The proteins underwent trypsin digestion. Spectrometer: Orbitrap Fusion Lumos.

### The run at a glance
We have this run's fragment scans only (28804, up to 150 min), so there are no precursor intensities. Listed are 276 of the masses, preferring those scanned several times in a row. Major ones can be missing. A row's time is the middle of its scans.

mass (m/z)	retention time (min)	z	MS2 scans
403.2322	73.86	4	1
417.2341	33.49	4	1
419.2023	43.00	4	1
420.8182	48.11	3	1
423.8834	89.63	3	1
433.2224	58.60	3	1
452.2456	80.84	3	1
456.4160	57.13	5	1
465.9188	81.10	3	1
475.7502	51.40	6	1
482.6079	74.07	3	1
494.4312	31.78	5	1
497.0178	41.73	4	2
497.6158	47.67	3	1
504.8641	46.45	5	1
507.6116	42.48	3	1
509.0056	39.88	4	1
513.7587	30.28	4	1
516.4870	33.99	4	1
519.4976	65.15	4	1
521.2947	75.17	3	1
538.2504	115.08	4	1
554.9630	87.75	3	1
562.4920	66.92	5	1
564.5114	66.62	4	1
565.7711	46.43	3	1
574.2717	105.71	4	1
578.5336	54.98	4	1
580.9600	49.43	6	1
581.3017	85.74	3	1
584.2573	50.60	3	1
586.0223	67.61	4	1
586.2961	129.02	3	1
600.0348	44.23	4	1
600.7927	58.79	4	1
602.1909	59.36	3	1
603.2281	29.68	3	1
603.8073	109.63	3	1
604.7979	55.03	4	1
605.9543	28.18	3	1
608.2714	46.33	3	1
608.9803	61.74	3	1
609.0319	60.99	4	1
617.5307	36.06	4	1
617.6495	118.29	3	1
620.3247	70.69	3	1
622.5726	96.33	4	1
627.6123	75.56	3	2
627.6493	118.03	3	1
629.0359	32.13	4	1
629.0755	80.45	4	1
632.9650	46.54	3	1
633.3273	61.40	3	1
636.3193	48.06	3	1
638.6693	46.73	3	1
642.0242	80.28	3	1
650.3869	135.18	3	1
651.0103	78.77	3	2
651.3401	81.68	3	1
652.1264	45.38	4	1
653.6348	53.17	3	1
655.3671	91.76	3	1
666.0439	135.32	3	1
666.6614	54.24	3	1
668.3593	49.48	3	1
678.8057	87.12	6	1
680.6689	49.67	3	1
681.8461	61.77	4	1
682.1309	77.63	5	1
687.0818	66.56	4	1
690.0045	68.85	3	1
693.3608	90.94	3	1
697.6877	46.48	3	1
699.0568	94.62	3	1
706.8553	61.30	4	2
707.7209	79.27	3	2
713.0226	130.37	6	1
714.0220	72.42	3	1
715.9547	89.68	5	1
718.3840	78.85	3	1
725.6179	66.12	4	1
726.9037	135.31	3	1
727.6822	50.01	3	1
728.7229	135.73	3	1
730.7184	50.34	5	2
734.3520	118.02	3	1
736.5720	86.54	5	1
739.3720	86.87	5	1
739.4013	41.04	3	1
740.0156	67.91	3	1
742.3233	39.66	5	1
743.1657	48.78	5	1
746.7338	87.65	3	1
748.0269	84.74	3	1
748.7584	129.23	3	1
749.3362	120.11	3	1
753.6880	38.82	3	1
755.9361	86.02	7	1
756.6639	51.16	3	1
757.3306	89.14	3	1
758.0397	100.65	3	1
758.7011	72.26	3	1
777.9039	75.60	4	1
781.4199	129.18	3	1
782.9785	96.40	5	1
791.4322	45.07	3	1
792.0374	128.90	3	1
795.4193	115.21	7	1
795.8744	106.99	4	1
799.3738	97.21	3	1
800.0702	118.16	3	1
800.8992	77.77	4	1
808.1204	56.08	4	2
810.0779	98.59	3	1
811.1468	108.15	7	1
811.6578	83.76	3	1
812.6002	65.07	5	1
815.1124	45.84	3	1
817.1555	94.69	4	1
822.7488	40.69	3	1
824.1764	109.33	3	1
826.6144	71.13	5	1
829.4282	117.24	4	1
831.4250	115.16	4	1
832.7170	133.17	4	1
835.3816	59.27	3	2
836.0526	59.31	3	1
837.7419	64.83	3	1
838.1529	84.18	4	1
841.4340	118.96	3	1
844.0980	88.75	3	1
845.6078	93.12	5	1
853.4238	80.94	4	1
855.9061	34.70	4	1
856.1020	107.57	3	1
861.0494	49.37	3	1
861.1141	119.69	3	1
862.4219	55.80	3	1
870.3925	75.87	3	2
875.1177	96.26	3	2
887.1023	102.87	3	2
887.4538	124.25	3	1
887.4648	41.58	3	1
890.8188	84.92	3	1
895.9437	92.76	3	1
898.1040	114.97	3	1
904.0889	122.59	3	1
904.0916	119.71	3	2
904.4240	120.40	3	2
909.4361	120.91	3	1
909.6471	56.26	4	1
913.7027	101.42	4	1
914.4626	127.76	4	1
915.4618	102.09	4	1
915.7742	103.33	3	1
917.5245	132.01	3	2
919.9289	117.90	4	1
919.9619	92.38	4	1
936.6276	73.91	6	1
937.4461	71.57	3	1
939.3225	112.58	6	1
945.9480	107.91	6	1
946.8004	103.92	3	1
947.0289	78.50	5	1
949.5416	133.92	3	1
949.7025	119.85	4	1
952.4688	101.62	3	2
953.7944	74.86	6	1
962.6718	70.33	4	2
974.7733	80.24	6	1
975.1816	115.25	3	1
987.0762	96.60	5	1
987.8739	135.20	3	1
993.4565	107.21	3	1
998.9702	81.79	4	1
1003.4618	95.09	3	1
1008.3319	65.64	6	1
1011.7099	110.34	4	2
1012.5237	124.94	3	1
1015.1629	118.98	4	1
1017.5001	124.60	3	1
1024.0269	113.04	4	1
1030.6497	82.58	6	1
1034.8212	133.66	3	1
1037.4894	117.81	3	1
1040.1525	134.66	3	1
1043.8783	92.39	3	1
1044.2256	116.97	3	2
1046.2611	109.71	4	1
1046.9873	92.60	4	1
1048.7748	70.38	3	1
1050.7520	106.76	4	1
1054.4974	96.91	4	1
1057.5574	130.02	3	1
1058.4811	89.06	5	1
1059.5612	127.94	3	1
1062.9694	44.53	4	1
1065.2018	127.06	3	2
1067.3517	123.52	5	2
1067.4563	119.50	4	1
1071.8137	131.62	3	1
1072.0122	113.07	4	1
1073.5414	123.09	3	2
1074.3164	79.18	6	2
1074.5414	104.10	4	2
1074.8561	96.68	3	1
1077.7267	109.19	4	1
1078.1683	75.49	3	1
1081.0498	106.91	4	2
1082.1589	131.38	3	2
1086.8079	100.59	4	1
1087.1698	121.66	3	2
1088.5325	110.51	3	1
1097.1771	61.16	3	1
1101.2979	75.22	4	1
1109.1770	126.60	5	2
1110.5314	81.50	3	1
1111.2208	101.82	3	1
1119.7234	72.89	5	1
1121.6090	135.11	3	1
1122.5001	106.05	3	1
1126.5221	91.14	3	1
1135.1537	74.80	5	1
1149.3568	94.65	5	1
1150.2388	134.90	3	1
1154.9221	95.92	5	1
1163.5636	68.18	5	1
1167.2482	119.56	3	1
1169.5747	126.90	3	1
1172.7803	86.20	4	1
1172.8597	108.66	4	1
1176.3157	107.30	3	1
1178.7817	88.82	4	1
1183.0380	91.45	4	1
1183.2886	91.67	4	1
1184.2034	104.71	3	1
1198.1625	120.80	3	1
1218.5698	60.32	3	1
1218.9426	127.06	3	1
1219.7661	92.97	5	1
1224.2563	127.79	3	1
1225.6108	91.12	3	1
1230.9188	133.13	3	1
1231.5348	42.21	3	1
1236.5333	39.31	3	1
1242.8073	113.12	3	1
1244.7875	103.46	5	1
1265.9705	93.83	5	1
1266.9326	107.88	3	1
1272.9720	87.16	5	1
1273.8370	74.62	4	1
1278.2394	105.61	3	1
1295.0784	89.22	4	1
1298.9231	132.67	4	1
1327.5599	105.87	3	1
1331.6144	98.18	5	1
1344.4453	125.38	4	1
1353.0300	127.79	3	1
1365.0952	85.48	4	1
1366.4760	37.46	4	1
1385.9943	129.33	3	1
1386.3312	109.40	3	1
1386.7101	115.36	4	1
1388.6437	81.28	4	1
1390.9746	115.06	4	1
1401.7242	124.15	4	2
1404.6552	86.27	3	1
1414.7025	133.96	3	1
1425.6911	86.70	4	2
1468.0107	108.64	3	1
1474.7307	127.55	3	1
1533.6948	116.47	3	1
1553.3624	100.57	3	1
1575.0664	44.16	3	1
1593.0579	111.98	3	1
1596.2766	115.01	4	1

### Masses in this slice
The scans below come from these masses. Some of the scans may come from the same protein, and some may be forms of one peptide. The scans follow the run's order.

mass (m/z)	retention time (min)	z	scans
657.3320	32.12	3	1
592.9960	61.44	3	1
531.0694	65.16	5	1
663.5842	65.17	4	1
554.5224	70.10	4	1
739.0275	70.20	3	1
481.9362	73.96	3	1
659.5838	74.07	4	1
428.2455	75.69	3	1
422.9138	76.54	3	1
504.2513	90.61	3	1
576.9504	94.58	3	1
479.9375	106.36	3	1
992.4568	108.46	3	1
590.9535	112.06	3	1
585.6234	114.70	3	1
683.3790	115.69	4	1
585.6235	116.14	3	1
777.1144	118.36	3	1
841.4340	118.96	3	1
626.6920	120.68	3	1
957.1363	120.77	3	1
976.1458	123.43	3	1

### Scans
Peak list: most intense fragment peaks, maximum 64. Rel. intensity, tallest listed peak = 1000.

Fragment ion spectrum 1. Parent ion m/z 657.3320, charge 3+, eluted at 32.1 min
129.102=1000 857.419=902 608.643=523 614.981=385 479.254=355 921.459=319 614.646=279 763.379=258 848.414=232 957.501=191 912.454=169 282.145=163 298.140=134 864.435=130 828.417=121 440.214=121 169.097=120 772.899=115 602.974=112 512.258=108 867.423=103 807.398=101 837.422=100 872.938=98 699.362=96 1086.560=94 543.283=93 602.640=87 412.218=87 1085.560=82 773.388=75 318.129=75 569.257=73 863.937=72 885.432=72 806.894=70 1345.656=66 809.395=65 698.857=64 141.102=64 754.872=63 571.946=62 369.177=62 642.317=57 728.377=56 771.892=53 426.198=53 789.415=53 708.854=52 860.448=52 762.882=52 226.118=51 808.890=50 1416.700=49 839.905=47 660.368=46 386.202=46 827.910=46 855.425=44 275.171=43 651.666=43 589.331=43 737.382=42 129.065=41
Matched peaks: y1-H2O (129.102), precursor-NH3^3 (651.666), y14^2 (872.938), b15^2 (912.454), y15^2 (921.459)
First choice: KPS[Dehydrated]IRNAHHC[Carbamidomethyl]LDWEPK
ID confidence: less likely, 10%
Close rivals: KPSIRNAHHC[Carbamidomethyl]LDWE[Dehydrated]PK, less likely, 10%; KPSIRNAHHC[Carbamidomethyl]LD[Dehydrated]WEPK, less likely, 10%

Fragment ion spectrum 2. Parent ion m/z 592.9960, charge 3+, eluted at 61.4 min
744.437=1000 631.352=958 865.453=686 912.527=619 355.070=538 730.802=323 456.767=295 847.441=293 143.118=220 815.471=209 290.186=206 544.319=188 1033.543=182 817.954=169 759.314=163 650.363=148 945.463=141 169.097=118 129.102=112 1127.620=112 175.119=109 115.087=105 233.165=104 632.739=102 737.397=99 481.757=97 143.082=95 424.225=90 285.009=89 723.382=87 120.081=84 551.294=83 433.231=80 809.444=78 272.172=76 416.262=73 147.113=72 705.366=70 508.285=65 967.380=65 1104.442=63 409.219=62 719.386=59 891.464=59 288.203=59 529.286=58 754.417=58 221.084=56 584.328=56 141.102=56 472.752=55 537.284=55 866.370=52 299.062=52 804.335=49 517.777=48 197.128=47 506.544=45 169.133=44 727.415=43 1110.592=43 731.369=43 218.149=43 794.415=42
Matched peaks: a2 (115.087), internal PA-CO (141.102), b2 (143.082), internal PA (169.097), y1 (175.119), y2 (288.203), internal SALH (409.219), y3 (416.262), b9-H2O^2 (424.225), b9^2 (433.231), y8^2 (456.767), b10-H2O^2 (472.752), b10^2 (481.757), y4 (544.319), b6 (551.294), y5 (631.352), b7 (650.363), b8-H2O (719.386), y6-NH3 (727.415), b8 (737.397), y6 (744.437), y15-NH3^2 (809.444), y7 (815.471), y15^2 (817.954), b9-H2O (847.441), b9 (865.453), y8 (912.527), b11 (1033.543), y10-NH3 (1110.592), y10 (1127.620)
First choice: AASALHVSQPALSQQIR
ID confidence: almost certain, 99%

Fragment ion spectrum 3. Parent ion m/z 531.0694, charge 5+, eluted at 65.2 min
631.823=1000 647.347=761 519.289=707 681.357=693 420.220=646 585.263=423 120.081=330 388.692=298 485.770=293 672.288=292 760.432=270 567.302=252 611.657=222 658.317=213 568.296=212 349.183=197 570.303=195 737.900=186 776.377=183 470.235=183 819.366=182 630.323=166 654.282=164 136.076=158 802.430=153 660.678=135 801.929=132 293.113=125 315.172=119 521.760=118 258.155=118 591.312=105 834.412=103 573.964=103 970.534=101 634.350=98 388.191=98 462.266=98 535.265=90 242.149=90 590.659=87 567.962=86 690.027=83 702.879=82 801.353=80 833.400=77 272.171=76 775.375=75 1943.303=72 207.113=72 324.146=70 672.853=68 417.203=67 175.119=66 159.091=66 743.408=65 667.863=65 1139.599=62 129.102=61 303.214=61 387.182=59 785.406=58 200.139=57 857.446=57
Matched peaks: imm(F) (120.081), imm(W) (159.091), y1 (175.119), b2 (258.155), b4 (470.235), y4 (535.265), y10^2 (570.303), y14^3 (573.964), b5 (585.263), y15^3 (611.657), y11^2 (634.350), b6-H2O (654.282), b6 (672.288), y12^2 (702.879), y6 (785.406), b7-H2O (801.353), b7 (819.366), y10 (1139.599)
First choice: RTPDDSFLEWHKPASVLHNM[Oxidation]VR
ID confidence: almost certain, 99%

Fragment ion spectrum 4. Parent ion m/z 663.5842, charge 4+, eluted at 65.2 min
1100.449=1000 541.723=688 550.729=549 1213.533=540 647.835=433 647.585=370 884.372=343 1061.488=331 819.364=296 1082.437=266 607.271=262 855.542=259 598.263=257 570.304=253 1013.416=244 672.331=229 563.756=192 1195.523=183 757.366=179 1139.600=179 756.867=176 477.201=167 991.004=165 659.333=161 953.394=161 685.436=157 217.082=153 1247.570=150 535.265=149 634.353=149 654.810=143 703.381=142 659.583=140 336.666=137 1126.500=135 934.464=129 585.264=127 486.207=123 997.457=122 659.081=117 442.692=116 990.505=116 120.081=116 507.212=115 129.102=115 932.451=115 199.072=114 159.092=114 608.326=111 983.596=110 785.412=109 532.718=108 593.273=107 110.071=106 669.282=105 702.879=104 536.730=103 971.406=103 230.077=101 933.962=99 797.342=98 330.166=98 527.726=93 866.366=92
The same neutral mass as scan 3, in a different charge state and at about the same time. The peaks in common include that scan's b5, b7, y4, y6, y10, y10^2, y11^2 and y12^2.
Matched peaks: imm(H) (110.071), imm(F) (120.081), imm(W) (159.092), y5^2 (336.666), y4 (535.265), y10^2 (570.304), b5 (585.264), y5-CH4SO (608.326), y11^2 (634.353), precursor-CH4SO^4 (647.585), precursor-CH4SO^4 13C (647.835), precursor-H2O^4 (659.081), precursor-NH3^4 (659.333), precursor-NH3^4 13C (659.583), y5 (672.331), y12^2 (702.879), y12^2 13C (703.381), b12^2 (756.867), b12^2 13C (757.366), y6 (785.412), b7 (819.364), b8 (932.451), b16^2 (933.962), b16^2 13C (934.464), b17^2 (990.505), b17^2 13C (991.004), b9 (1061.488), y10 (1139.600), b10 (1247.570)
First choice: RTPDDSFLEWHKPASVLHNM[Oxidation]VR
ID confidence: highly likely, 90%

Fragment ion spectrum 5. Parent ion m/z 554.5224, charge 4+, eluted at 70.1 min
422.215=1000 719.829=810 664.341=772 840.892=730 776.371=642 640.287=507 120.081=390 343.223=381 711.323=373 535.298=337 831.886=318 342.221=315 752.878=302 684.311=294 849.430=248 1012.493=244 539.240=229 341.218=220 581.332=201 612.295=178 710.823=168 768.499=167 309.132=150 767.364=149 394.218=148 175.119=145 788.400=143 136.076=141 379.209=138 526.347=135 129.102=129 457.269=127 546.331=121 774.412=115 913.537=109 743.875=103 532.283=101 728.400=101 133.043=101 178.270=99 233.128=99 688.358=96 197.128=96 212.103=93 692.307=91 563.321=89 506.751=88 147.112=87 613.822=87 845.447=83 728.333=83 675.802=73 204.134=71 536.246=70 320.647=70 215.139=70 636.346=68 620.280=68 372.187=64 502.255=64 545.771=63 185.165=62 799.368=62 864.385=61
Matched peaks: imm(F) (120.081), imm(C(cam)) (133.043), y1 (175.119), b3 (309.132), y5^2 (320.647), internal NIL (341.218), y3 (379.209), a4 (394.218), b4 (422.215), b13^3 (502.255), b5 (535.298), y4 (539.240), y10^2 (620.280), a6 (636.346), y5 (640.287), b6 (664.341), y11-NH3^2 (675.802), y11^2 (684.311), b12^2 (688.358), y12-H2O^2 (710.823), y6 (711.323), y12^2 (719.829), b13-H2O^2 (743.875), b13^2 (752.878), y13-H2O^2 (767.364), y13^2 (776.371), b14^2 (788.400), y14-H2O^2 (831.886), y14^2 (840.892)
First choice: HGNILEIAQRENEATC[Carbamidomethyl]FGR
ID confidence: almost certain, 99%

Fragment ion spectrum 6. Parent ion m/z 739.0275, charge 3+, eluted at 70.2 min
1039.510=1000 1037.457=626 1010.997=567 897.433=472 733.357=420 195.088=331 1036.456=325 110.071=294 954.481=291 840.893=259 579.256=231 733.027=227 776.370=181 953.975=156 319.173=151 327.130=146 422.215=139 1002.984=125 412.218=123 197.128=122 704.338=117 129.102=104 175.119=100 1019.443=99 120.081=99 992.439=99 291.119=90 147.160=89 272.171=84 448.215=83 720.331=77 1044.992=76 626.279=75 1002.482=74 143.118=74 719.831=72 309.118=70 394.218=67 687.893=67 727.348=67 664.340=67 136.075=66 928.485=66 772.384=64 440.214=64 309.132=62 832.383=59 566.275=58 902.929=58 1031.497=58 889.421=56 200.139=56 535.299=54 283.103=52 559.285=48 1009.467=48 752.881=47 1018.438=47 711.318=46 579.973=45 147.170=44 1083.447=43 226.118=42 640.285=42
Same neutral mass as scan 5, in a different charge state and at about the same time. Shared peaks include scan 5's b6, b13^2, y1, y5, y6, y12^2, y13^2 and y14^2.
Matched peaks: imm(H) (110.071), imm(F) (120.081), y1 (175.119), b2 (195.088), b3-H2O (291.119), b3 (309.132), a4 (394.218), b4 (422.215), b5 (535.299), y5 (640.285), b6 (664.340), y6 (711.318), y12^2 (719.831), y12^2 13C (720.331), precursor-H2O^3 (733.027), precursor-NH3^3 (733.357), b13^2 (752.881), y13^2 (776.370), y14-NH3^2 (832.383), y14^2 (840.893), y15^2 (897.433), y16^2 (953.975), y16^2 13C (954.481), y17-NH3^2 (1002.482), y17-NH3^2 13C (1002.984), y17^2 (1010.997), y18^2 (1039.510), y9 (1083.447)
First choice: HGNILEIAQRENEATC[Carbamidomethyl]FGR
ID confidence: almost certain, 99%

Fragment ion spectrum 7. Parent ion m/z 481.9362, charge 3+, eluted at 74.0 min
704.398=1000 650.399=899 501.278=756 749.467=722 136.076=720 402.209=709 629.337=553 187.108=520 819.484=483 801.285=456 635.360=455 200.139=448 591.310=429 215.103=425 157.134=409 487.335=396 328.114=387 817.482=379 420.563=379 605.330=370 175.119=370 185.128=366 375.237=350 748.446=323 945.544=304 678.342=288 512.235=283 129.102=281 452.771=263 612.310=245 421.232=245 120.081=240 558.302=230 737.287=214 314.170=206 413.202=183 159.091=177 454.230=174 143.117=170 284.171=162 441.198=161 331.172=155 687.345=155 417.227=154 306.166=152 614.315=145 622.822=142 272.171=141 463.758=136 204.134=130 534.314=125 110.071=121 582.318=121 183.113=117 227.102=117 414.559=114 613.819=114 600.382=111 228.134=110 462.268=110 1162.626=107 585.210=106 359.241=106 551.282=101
Matched peaks: imm(H) (110.071), y1-H2O (129.102), a2 (157.134), b2 (185.128), y2 (284.171), y11^3 (420.563), y3 (421.232), b5 (512.235), y4 (534.314), y5 (635.360), b7-H2O (678.342), y6 (748.446), y7 (819.484), y10 (1162.626)
First choice: IAPDDIAITLHHK
ID confidence: almost certain, 99%

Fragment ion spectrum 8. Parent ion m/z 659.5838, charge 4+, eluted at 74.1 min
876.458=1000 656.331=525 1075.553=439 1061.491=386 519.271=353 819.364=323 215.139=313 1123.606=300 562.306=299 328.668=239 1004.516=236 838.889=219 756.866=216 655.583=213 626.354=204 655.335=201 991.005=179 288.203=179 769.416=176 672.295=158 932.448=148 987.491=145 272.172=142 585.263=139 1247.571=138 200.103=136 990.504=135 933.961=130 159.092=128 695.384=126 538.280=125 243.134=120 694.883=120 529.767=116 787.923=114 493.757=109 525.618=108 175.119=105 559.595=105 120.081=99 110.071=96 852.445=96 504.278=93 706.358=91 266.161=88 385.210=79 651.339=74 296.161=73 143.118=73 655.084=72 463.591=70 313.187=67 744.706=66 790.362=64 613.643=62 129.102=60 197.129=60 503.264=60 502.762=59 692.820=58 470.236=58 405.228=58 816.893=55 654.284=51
Against scan 4, this peptide measures about 16.00 Da lighter. Shared peaks include that scan's b5, b7, b8, b9, b10, b12^2, b16^2 and b17^2. Moved by the same mass, divided by the ion's charge: that scan's y4 to 519.271, y5 to 656.331, y5^2 to 328.668, y6 to 769.416, y10 to 1123.606.
Matched peaks: imm(H) (110.071), imm(F) (120.081), imm(W) (159.092), y1 (175.119), internal LE-CO (215.139), internal LE (243.134), internal HK (266.161), y5^2 (328.668), y6^2 (385.210), y3 (405.228), y12^3 (463.591), b4 (470.236), y4 (519.271), y13^3 (525.618), y10^2 (562.306), b5 (585.263), y11^2 (626.354), b6-H2O (654.284), precursor-H2O^4 (655.084), precursor-NH3^4 (655.335), precursor-NH3^4 13C (655.583), y5 (656.331), b6 (672.295), b11^2 (692.820), y12^2 (694.883), y12^2 13C (695.384), b18^3 (706.358), b12^2 (756.866), y6 (769.416), y13^2 (787.923), b7 (819.364), y14^2 (852.445), b8 (932.448), b16^2 (933.961), b17^2 (990.504), b17^2 13C (991.005), b9 (1061.491), y10 (1123.606), b10 (1247.571)
First choice: RTPDDSFLEWHKPASVLHNMVR
ID confidence: almost certain, 99%

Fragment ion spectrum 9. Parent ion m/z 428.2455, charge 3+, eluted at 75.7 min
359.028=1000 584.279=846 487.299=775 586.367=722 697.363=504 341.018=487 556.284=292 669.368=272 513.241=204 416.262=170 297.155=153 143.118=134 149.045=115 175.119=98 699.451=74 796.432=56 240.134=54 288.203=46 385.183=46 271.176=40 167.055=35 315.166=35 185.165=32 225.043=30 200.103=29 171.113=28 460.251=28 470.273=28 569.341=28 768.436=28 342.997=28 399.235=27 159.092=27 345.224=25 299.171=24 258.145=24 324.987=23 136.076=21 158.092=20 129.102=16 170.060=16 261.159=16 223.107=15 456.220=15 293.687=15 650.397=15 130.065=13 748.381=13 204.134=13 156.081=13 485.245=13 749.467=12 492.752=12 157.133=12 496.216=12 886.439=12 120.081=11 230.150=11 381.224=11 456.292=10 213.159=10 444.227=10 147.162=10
Matched peaks: internal VA-CO (143.118), y1-NH3 (158.092), internal VA (171.113), y1 (175.119), internal IV-CO (185.165), internal AQ (200.103), internal IV (213.159), y2-NH3 (271.176), y2 (288.203), y5^2 (293.687), internal VAQ (299.171), b3 (385.183), y3-NH3 (399.235), y3 (416.262), b4 (456.220), y4-NH3 (470.273), a5 (485.245), y4 (487.299), b5-NH3 (496.216), b5 (513.241), a6 (556.284), y5-NH3 (569.341), b6 (584.279), y5 (586.367), a7 (669.368), b7 (697.363), y6 (699.451), a8 (768.436), b8 (796.432)
First choice: [Acetyl]-RADAGAIVAQLR
ID confidence: more likely than not, 80%

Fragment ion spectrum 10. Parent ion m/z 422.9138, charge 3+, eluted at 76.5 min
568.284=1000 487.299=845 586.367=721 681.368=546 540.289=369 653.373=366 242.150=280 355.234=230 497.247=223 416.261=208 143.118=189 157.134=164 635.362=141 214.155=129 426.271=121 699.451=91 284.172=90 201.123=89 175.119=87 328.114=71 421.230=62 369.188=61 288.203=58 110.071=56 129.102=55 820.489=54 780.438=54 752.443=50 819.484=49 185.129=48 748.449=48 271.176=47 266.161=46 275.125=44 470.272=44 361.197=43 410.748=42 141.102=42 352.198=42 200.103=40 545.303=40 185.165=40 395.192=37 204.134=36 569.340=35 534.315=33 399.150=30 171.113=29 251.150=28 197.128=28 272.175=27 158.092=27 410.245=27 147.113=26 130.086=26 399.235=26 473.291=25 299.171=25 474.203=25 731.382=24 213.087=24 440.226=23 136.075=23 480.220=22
Matched peaks: internal VA-CO (143.118), internal AI-CO (157.134), y1-NH3 (158.092), internal VA (171.113), y1 (175.119), internal AI (185.129), internal AQ (200.103), internal QL-CO (214.155), internal QL (242.150), y2-NH3 (271.176), y2 (288.203), internal VAQ (299.171), internal AIVA (355.234), b3 (369.188), y3-NH3 (399.235), y3 (416.261), b4 (440.226), y4-NH3 (470.272), b5-NH3 (480.220), y4 (487.299), b5 (497.247), a6 (540.289), b6 (568.284), y5-NH3 (569.340), y5 (586.367), a7 (653.373), b7 (681.368), y6 (699.451), a8 (752.443), b8 (780.438)
First choice: [Delta:H(2)C(2)]-RADAGAIVAQLR
ID confidence: more likely than not, 80%

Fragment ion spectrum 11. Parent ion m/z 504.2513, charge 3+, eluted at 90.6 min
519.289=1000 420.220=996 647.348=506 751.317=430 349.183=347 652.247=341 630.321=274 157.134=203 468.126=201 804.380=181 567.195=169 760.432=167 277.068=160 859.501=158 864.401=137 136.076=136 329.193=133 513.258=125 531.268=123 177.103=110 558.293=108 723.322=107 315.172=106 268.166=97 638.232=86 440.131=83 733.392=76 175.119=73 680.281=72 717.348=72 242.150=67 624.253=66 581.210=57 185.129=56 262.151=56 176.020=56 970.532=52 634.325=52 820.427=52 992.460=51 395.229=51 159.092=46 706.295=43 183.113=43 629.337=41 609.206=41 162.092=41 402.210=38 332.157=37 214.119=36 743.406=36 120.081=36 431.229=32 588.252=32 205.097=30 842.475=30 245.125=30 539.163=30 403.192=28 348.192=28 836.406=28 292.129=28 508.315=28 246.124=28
Matched peaks: none
First choice: no reliable match

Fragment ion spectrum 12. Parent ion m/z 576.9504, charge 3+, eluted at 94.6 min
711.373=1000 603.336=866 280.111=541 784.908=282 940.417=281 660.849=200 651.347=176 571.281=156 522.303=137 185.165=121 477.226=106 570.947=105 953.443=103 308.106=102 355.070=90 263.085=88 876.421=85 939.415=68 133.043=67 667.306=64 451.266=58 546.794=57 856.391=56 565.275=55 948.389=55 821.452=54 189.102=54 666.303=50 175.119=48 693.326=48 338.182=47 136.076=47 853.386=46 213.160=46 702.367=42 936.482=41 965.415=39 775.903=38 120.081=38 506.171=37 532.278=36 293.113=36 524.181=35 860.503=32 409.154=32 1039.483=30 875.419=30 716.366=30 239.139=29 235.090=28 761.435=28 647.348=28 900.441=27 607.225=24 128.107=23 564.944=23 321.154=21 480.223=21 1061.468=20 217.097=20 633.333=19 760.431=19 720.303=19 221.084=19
Matched peaks: imm(F) (120.081), a1 (133.043), imm(Y) (136.076), y1 (175.119), a2 (280.111), b2 (308.106), y2-NH3 (321.154), y2 (338.182), b3 (409.154), y3 (451.266), b4-H2O (506.171), y4 (522.303), b4 (524.181), y9^2 (546.794), precursor-H2O^3 (570.947), precursor-NH3^3 (571.281), y10^2 (603.336), y5-H2O (633.333), y5 (651.347), y11^2 (660.849), y12-H2O^2 (702.367), y12^2 (711.373), y13-H2O^2 (775.903), y13^2 (784.908), y7 (821.452), y8 (936.482), b8-NH3 (948.389), b8 (965.415), b9-NH3 (1061.468)
First choice: C[Carbamidomethyl]FTDIRDGIEALYR
ID confidence: almost certain, 99%

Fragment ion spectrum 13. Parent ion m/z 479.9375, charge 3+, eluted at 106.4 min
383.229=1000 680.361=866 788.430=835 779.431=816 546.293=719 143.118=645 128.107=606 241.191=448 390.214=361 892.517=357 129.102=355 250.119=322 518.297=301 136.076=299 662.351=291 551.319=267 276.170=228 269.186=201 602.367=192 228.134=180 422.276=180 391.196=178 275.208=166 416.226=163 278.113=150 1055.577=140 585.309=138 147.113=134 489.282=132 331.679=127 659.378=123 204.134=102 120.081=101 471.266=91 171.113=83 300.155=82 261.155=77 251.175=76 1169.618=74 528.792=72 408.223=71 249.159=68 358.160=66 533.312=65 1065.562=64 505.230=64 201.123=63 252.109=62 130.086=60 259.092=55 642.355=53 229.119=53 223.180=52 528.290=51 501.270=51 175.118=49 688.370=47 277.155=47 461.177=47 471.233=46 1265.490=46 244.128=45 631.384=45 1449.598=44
Matched peaks: imm(F) (120.081), a1 (128.107), y1-H2O (129.102), y1-NH3 (130.086), imm(Y) (136.076), y1 (147.113), internal VE-CO (201.123), internal IN (228.134), internal VE (229.119), a2 (241.191), internal YL-CO (249.159), internal NY-CO (250.119), b2-H2O (251.175), internal EE (259.092), b2 (269.186), y2 (275.208), internal FK (276.170), internal YL (277.155), internal NY (278.113), y5-H2O^2 (331.679), internal VEE (358.160), b3 (383.229), y6^2 (390.214), internal INY (391.196), y3 (422.276), internal VEEF (505.230), a4 (518.297), y8^2 (528.290), y4-H2O (533.312), b4 (546.293), y4 (551.319), y9^2 (585.309), a5 (631.384), b5-NH3 (642.355), b5 (659.378), y5-H2O (662.351), y5 (680.361), y6 (779.431), y7 (892.517), y8 (1055.577), y9 (1169.618)
First choice: [Acetyl]-LINYLVEEFKK
ID confidence: highly likely, 90%

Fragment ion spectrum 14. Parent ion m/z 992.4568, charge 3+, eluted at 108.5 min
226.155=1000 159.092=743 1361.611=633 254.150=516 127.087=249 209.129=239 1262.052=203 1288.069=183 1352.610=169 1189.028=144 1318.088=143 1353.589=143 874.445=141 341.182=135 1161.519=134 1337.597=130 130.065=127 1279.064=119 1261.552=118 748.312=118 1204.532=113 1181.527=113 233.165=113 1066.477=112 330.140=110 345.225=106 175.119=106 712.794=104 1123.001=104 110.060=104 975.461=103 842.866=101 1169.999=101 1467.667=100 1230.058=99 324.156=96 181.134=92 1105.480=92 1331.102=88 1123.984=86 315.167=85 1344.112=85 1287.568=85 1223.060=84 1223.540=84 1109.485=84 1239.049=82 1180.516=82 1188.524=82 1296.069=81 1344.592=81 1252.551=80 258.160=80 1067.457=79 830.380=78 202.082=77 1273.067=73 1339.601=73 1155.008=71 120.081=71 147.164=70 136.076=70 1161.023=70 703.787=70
Matched peaks: y22^2 (1252.551), b11 (1287.568)
First choice: LEDIITEDNEDIEAEMPKMRDDPAGK with an M+1 precursor
ID confidence: less likely, 30%
Close rivals: LEDIITEDN[Deamidated]EDIEAEMPKMRDDPAGK, less likely, 25%

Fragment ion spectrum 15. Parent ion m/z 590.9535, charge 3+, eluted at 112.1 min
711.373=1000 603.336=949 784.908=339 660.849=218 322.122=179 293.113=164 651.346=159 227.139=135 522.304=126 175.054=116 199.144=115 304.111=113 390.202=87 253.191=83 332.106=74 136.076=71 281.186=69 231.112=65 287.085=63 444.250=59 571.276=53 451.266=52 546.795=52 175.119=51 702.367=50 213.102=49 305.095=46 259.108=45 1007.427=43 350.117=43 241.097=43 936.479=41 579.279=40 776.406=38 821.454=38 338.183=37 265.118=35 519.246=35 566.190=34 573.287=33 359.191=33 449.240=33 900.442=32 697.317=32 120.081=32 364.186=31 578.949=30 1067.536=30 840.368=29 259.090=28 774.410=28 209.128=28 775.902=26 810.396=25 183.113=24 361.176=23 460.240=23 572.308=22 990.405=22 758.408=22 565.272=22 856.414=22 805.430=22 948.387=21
Relative to scan 12, the neutral mass is about 42.01 Da heavier. The peaks in common include that scan's y5, y7, y8, y9^2, y10^2, y11^2, y12^2 and y13^2. Shifted by that mass: that scan's b2 to 350.117, b4 to 566.190, b8 to 1007.427.
Matched peaks: imm(F) (120.081), imm(Y) (136.076), a1 (175.054), y1 (175.119), a2 (322.122), b2-H2O (332.106), y2 (338.183), b2 (350.117), y3 (451.266), y4 (522.304), y9^2 (546.795), b4 (566.190), y10^2 (603.336), y5 (651.346), y11^2 (660.849), y12-H2O^2 (702.367), y12^2 (711.373), y13-H2O^2 (775.902), y13-H2O^2 13C (776.406), y13^2 (784.908), y7 (821.454), y8 (936.479), b8-NH3 (990.405), b8 (1007.427)
First choice: [Acetyl]-C[Carbamidomethyl]FTDIRDGIEALYR
ID confidence: highly likely, 90%

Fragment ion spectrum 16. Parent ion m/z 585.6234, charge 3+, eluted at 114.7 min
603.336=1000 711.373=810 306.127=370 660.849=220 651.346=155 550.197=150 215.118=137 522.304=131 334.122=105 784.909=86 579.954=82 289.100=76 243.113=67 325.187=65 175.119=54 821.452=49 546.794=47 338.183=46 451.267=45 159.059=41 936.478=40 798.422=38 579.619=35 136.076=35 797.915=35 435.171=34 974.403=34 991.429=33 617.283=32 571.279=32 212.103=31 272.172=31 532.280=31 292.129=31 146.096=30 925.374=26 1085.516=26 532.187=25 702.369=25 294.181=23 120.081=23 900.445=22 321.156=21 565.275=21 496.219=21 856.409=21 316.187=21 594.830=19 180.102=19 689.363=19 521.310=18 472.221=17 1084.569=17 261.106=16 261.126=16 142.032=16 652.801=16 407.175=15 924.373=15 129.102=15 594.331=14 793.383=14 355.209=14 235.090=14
Compared with scan 12, the neutral mass is about 26.02 Da heavier. Recurring here: that scan's y5, y7, y8, y9^2, y10^2, y11^2, y12^2 and y13^2. Shifted by that mass: that scan's b2 to 334.122, b3 to 435.171, b4 to 550.197, b8 to 991.429.
Matched peaks: imm(F) (120.081), imm(Y) (136.076), a1 (159.059), y1 (175.119), a2 (306.127), y2-NH3 (321.156), b2 (334.122), y2 (338.183), a3 (407.175), b3 (435.171), y3 (451.267), b8^2 (496.219), y4 (522.304), b4-H2O (532.187), y9^2 (546.794), b4 (550.197), precursor-H2O^3 (579.619), y10-H2O^2 (594.331), y10-H2O^2 13C (594.830), y10^2 (603.336), b10^2 (617.283), y5 (651.346), b11^2 (652.801), y11^2 (660.849), y12-H2O^2 (702.369), y12^2 (711.373), y13^2 (784.909), y7 (821.452), y8 (936.478), b8-NH3 (974.403), b8 (991.429)
First choice: [Delta:H(2)C(2)]-C[Carbamidomethyl]FTDIRDGIEALYR
ID confidence: highly likely, 90%

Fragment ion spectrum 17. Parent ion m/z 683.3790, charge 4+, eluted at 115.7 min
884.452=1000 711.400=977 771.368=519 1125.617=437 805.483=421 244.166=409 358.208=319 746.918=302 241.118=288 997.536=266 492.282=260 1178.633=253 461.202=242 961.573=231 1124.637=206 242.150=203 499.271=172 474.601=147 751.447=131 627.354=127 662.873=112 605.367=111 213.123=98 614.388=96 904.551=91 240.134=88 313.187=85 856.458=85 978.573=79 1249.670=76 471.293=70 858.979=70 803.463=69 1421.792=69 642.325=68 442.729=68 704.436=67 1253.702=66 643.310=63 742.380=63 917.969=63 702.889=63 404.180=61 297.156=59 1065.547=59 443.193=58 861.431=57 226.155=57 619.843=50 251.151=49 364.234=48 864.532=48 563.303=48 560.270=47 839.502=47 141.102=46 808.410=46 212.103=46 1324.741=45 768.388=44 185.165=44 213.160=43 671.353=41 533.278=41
Matched peaks: y2-H2O (226.155), internal APA (240.134), y2 (244.166), b2 (251.151), internal APAG (297.156), internal QLA (313.187), b3 (364.234), y14^3 (474.601), y6 (614.388), y12^2 (627.354), y13^2 (662.873), y14-NH3^2 (702.889), y14^2 (711.400), y15^2 (746.918), y7 (751.447), y16^2 (803.463), y17-NH3^2 (858.979), y8 (864.532), y9 (978.573), y12 (1253.702), y13 (1324.741), y14 (1421.792)
First choice: HLIC[Carbamidomethyl]DEILQLAPAGAFNLHGSLLPK with an M+3 precursor
ID confidence: highly likely, 90%

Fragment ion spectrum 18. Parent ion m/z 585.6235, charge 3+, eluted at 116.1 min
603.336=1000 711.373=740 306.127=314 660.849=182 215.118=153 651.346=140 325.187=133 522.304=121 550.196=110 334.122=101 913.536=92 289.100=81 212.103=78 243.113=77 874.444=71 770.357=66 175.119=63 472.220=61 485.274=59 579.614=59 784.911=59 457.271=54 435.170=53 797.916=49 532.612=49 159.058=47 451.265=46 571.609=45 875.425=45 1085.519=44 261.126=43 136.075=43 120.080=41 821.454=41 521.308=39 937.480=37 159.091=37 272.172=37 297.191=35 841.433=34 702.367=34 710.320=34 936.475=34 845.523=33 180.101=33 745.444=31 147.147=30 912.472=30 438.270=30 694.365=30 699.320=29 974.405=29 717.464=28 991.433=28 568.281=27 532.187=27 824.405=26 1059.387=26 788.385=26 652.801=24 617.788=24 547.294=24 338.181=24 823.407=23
The same precursor as scan 16. Shared peaks include that scan's y4, y5, y7, y8, y10^2, y11^2, y12^2 and y13^2.
Matched peaks: imm(F) (120.080), imm(Y) (136.075), a1 (159.058), y1 (175.119), a2 (306.127), b2 (334.122), y2 (338.181), b3 (435.170), y3 (451.265), y4 (522.304), b4-H2O (532.187), b4 (550.196), precursor-H2O^3 (579.614), y10^2 (603.336), y5 (651.346), b11^2 (652.801), y11^2 (660.849), y12-H2O^2 (702.367), y12^2 (711.373), y13^2 (784.911), y7 (821.454), y8 (936.475), y8 13C (937.480), b8-NH3 (974.405), b8 (991.433)
First choice: [Delta:H(2)C(2)]-C[Carbamidomethyl]FTDIRDGIEALYR
ID confidence: highly likely, 85%

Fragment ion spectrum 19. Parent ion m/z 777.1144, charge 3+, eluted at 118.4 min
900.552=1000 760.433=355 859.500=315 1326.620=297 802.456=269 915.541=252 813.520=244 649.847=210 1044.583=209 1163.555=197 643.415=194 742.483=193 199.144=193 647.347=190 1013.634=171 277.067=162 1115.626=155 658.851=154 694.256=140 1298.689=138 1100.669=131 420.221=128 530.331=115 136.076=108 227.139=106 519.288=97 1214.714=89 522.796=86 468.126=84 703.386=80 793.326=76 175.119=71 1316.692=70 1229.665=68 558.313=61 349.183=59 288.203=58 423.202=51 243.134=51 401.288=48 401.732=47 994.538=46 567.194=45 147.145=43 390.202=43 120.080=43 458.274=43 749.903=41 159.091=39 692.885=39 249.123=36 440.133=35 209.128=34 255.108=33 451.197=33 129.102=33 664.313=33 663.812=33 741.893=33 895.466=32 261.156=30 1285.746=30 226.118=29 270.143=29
Matched peaks: y1 (175.119), internal VV (199.144), internal PQ (226.118), internal IE (243.134), y2 (288.203), y3 (401.288), b8^2 (401.732), b9^2 (458.274), b10^2 (522.796), y4 (530.331), b11^2 (558.313), y5 (643.415), b13-H2O^2 (649.847), b13^2 (658.851), b7 (703.386), y6 (742.483), b15-H2O^2 (749.903), b8 (802.456), y7 (813.520), y8 (900.552), b9 (915.541), y9 (1013.634), b10 (1044.583), y10 (1100.669), b11 (1115.626), y11 (1214.714), b12 (1229.665), y12 (1285.746), b13-H2O (1298.689), b13 (1316.692)
First choice: AGLHPQVVIEANSISAVLELIR
ID confidence: almost certain, 99%

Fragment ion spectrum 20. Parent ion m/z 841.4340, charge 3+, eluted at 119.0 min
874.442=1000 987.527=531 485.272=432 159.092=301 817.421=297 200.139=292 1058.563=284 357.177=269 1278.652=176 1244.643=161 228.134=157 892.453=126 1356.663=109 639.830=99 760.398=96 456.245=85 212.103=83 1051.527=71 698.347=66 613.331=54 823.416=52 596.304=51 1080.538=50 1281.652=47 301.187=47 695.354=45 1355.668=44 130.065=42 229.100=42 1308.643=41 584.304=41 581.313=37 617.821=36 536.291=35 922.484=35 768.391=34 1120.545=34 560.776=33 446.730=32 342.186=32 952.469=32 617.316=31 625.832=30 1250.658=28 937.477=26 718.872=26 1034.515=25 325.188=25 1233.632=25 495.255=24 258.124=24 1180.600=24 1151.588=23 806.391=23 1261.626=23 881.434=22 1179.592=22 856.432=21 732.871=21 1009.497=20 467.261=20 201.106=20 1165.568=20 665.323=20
Matched peaks: none
First choice: none found

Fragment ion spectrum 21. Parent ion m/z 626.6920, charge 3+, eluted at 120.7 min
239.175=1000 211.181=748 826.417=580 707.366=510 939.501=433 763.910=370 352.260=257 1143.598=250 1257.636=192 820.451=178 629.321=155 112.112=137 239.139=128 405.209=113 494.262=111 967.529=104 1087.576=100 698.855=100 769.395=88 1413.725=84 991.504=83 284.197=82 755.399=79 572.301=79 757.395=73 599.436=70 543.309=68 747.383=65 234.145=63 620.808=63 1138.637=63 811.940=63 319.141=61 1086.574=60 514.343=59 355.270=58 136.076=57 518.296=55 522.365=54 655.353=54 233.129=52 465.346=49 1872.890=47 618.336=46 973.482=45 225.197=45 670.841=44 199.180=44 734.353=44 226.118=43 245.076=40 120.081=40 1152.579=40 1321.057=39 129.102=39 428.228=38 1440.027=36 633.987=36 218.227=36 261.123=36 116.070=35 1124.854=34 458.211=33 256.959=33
Matched peaks: imm(F) (120.081), a2 (211.181), b2 (239.175), internal ILG (284.197), internal NGF (319.141), b3 (352.260), y3 (405.209), b4 (465.346), y4 (518.296), b5 (522.365), y10^2 (572.301), y11-NH3^2 (620.808), y11^2 (629.321), y5 (655.353), y13-NH3^2 (698.855), y13^2 (707.366), y14-NH3^2 (755.399), y14^2 (763.910), y6 (769.395), y15-NH3^2 (811.940), y15^2 (820.451), y7 (826.417), y8 (939.501), y9 (1086.574), y10 (1143.598), y11 (1257.636), y13 (1413.725)
First choice: [Delta:H(2)C(2)]-VLILGVNGFIGNHLTER
ID confidence: more likely than not, 80%

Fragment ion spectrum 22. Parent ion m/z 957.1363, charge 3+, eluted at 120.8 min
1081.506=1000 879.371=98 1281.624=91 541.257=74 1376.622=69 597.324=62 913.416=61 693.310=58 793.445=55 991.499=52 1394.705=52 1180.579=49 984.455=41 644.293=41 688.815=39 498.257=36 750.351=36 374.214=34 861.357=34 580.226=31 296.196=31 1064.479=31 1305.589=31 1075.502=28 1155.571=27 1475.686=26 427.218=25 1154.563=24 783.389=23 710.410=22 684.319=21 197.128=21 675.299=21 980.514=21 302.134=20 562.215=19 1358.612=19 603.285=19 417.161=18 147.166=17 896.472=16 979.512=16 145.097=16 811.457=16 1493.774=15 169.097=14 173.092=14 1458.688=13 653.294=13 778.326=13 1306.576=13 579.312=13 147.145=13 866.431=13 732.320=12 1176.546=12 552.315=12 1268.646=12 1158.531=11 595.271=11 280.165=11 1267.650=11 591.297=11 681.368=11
Matched peaks: a2 (145.097), internal PA (169.097), b2 (173.092), internal PV (197.128), b3 (302.134), y3 (374.214), b4 (417.161), internal EPVT (427.218), internal PVTEA (498.257), y9^2 (541.257), b5-H2O (562.215), b5 (580.226), internal PVTEAV (597.324), y5 (603.285), b6-H2O (675.299), b6 (693.310), b7-H2O (732.320), y6 (750.351), b8-H2O (861.357), b8 (879.371), y7 (913.416), y8 (984.455), y9-NH3 (1064.479), b10 (1075.502), y9 (1081.506), b11-H2O (1158.531), b11 (1176.546), y10 (1180.579), y11 (1281.624), b12 (1305.589), b13-H2O (1358.612), b13 (1376.622), y12 (1394.705), b14 (1475.686), y13 (1493.774)
First choice: TAEDYLGEPVTEAVITVPAYFNDAQR
ID confidence: almost certain, 99%

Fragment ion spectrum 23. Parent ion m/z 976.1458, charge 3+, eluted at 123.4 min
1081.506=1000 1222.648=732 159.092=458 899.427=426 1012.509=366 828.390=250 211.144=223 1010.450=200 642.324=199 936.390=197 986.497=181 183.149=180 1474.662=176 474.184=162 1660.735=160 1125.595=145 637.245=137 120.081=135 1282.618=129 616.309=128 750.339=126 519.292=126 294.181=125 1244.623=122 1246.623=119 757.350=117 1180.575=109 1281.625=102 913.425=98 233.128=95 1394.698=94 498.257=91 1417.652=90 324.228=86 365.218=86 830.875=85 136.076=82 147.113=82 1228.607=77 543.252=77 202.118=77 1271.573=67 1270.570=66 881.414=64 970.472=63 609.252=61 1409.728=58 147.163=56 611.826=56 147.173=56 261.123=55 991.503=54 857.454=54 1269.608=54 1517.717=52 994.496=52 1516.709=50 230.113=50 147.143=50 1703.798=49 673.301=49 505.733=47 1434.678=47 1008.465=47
Matched peaks: imm(F) (120.081), imm(Y) (136.076), a2 (202.118), b2 (230.113), b4 (474.184), internal PVTEA (498.257), a5 (609.252), b5 (637.245), b6 (750.339), y7 (913.425), b8 (936.390), precursor-NH3^3 (970.472), y9 (1081.506), y10 (1180.575), y11 (1281.625), y11 13C (1282.618), y12 (1394.698)
First choice: [Carbamidomethyl]-TAEDYLGEPVTEAVITVPAYFNDAQR
ID confidence: about even, 40%

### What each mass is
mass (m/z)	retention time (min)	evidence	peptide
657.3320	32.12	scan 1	KPS[Dehydrated]IRNAHHC[Carbamidomethyl]LDWEPK (only a guess)
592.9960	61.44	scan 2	AASALHVSQPALSQQIR
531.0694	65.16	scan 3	RTPDDSFLEWHKPASVLHNM[Oxidation]VR
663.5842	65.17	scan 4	RTPDDSFLEWHKPASVLHNM[Oxidation]VR
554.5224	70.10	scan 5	HGNILEIAQRENEATC[Carbamidomethyl]FGR
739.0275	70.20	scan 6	HGNILEIAQRENEATC[Carbamidomethyl]FGR
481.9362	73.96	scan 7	IAPDDIAITLHHK
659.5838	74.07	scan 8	RTPDDSFLEWHKPASVLHNMVR
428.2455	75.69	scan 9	[Acetyl]-RADAGAIVAQLR (uncertain)
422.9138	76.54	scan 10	[Delta:H(2)C(2)]-RADAGAIVAQLR (uncertain)
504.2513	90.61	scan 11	unassigned
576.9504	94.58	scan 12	C[Carbamidomethyl]FTDIRDGIEALYR
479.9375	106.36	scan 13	[Acetyl]-LINYLVEEFKK
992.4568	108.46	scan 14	LEDIITEDNEDIEAEMPKMRDDPAGK with an M+1 precursor (only a guess)
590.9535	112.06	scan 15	[Acetyl]-C[Carbamidomethyl]FTDIRDGIEALYR
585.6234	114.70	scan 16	[Delta:H(2)C(2)]-C[Carbamidomethyl]FTDIRDGIEALYR
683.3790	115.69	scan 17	HLIC[Carbamidomethyl]DEILQLAPAGAFNLHGSLLPK with an M+3 precursor
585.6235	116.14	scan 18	[Delta:H(2)C(2)]-C[Carbamidomethyl]FTDIRDGIEALYR
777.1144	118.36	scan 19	AGLHPQVVIEANSISAVLELIR
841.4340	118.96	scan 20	unassigned
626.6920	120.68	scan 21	[Delta:H(2)C(2)]-VLILGVNGFIGNHLTER (uncertain)
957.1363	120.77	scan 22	TAEDYLGEPVTEAVITVPAYFNDAQR
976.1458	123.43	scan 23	[Carbamidomethyl]-TAEDYLGEPVTEAVITVPAYFNDAQR (only a guess)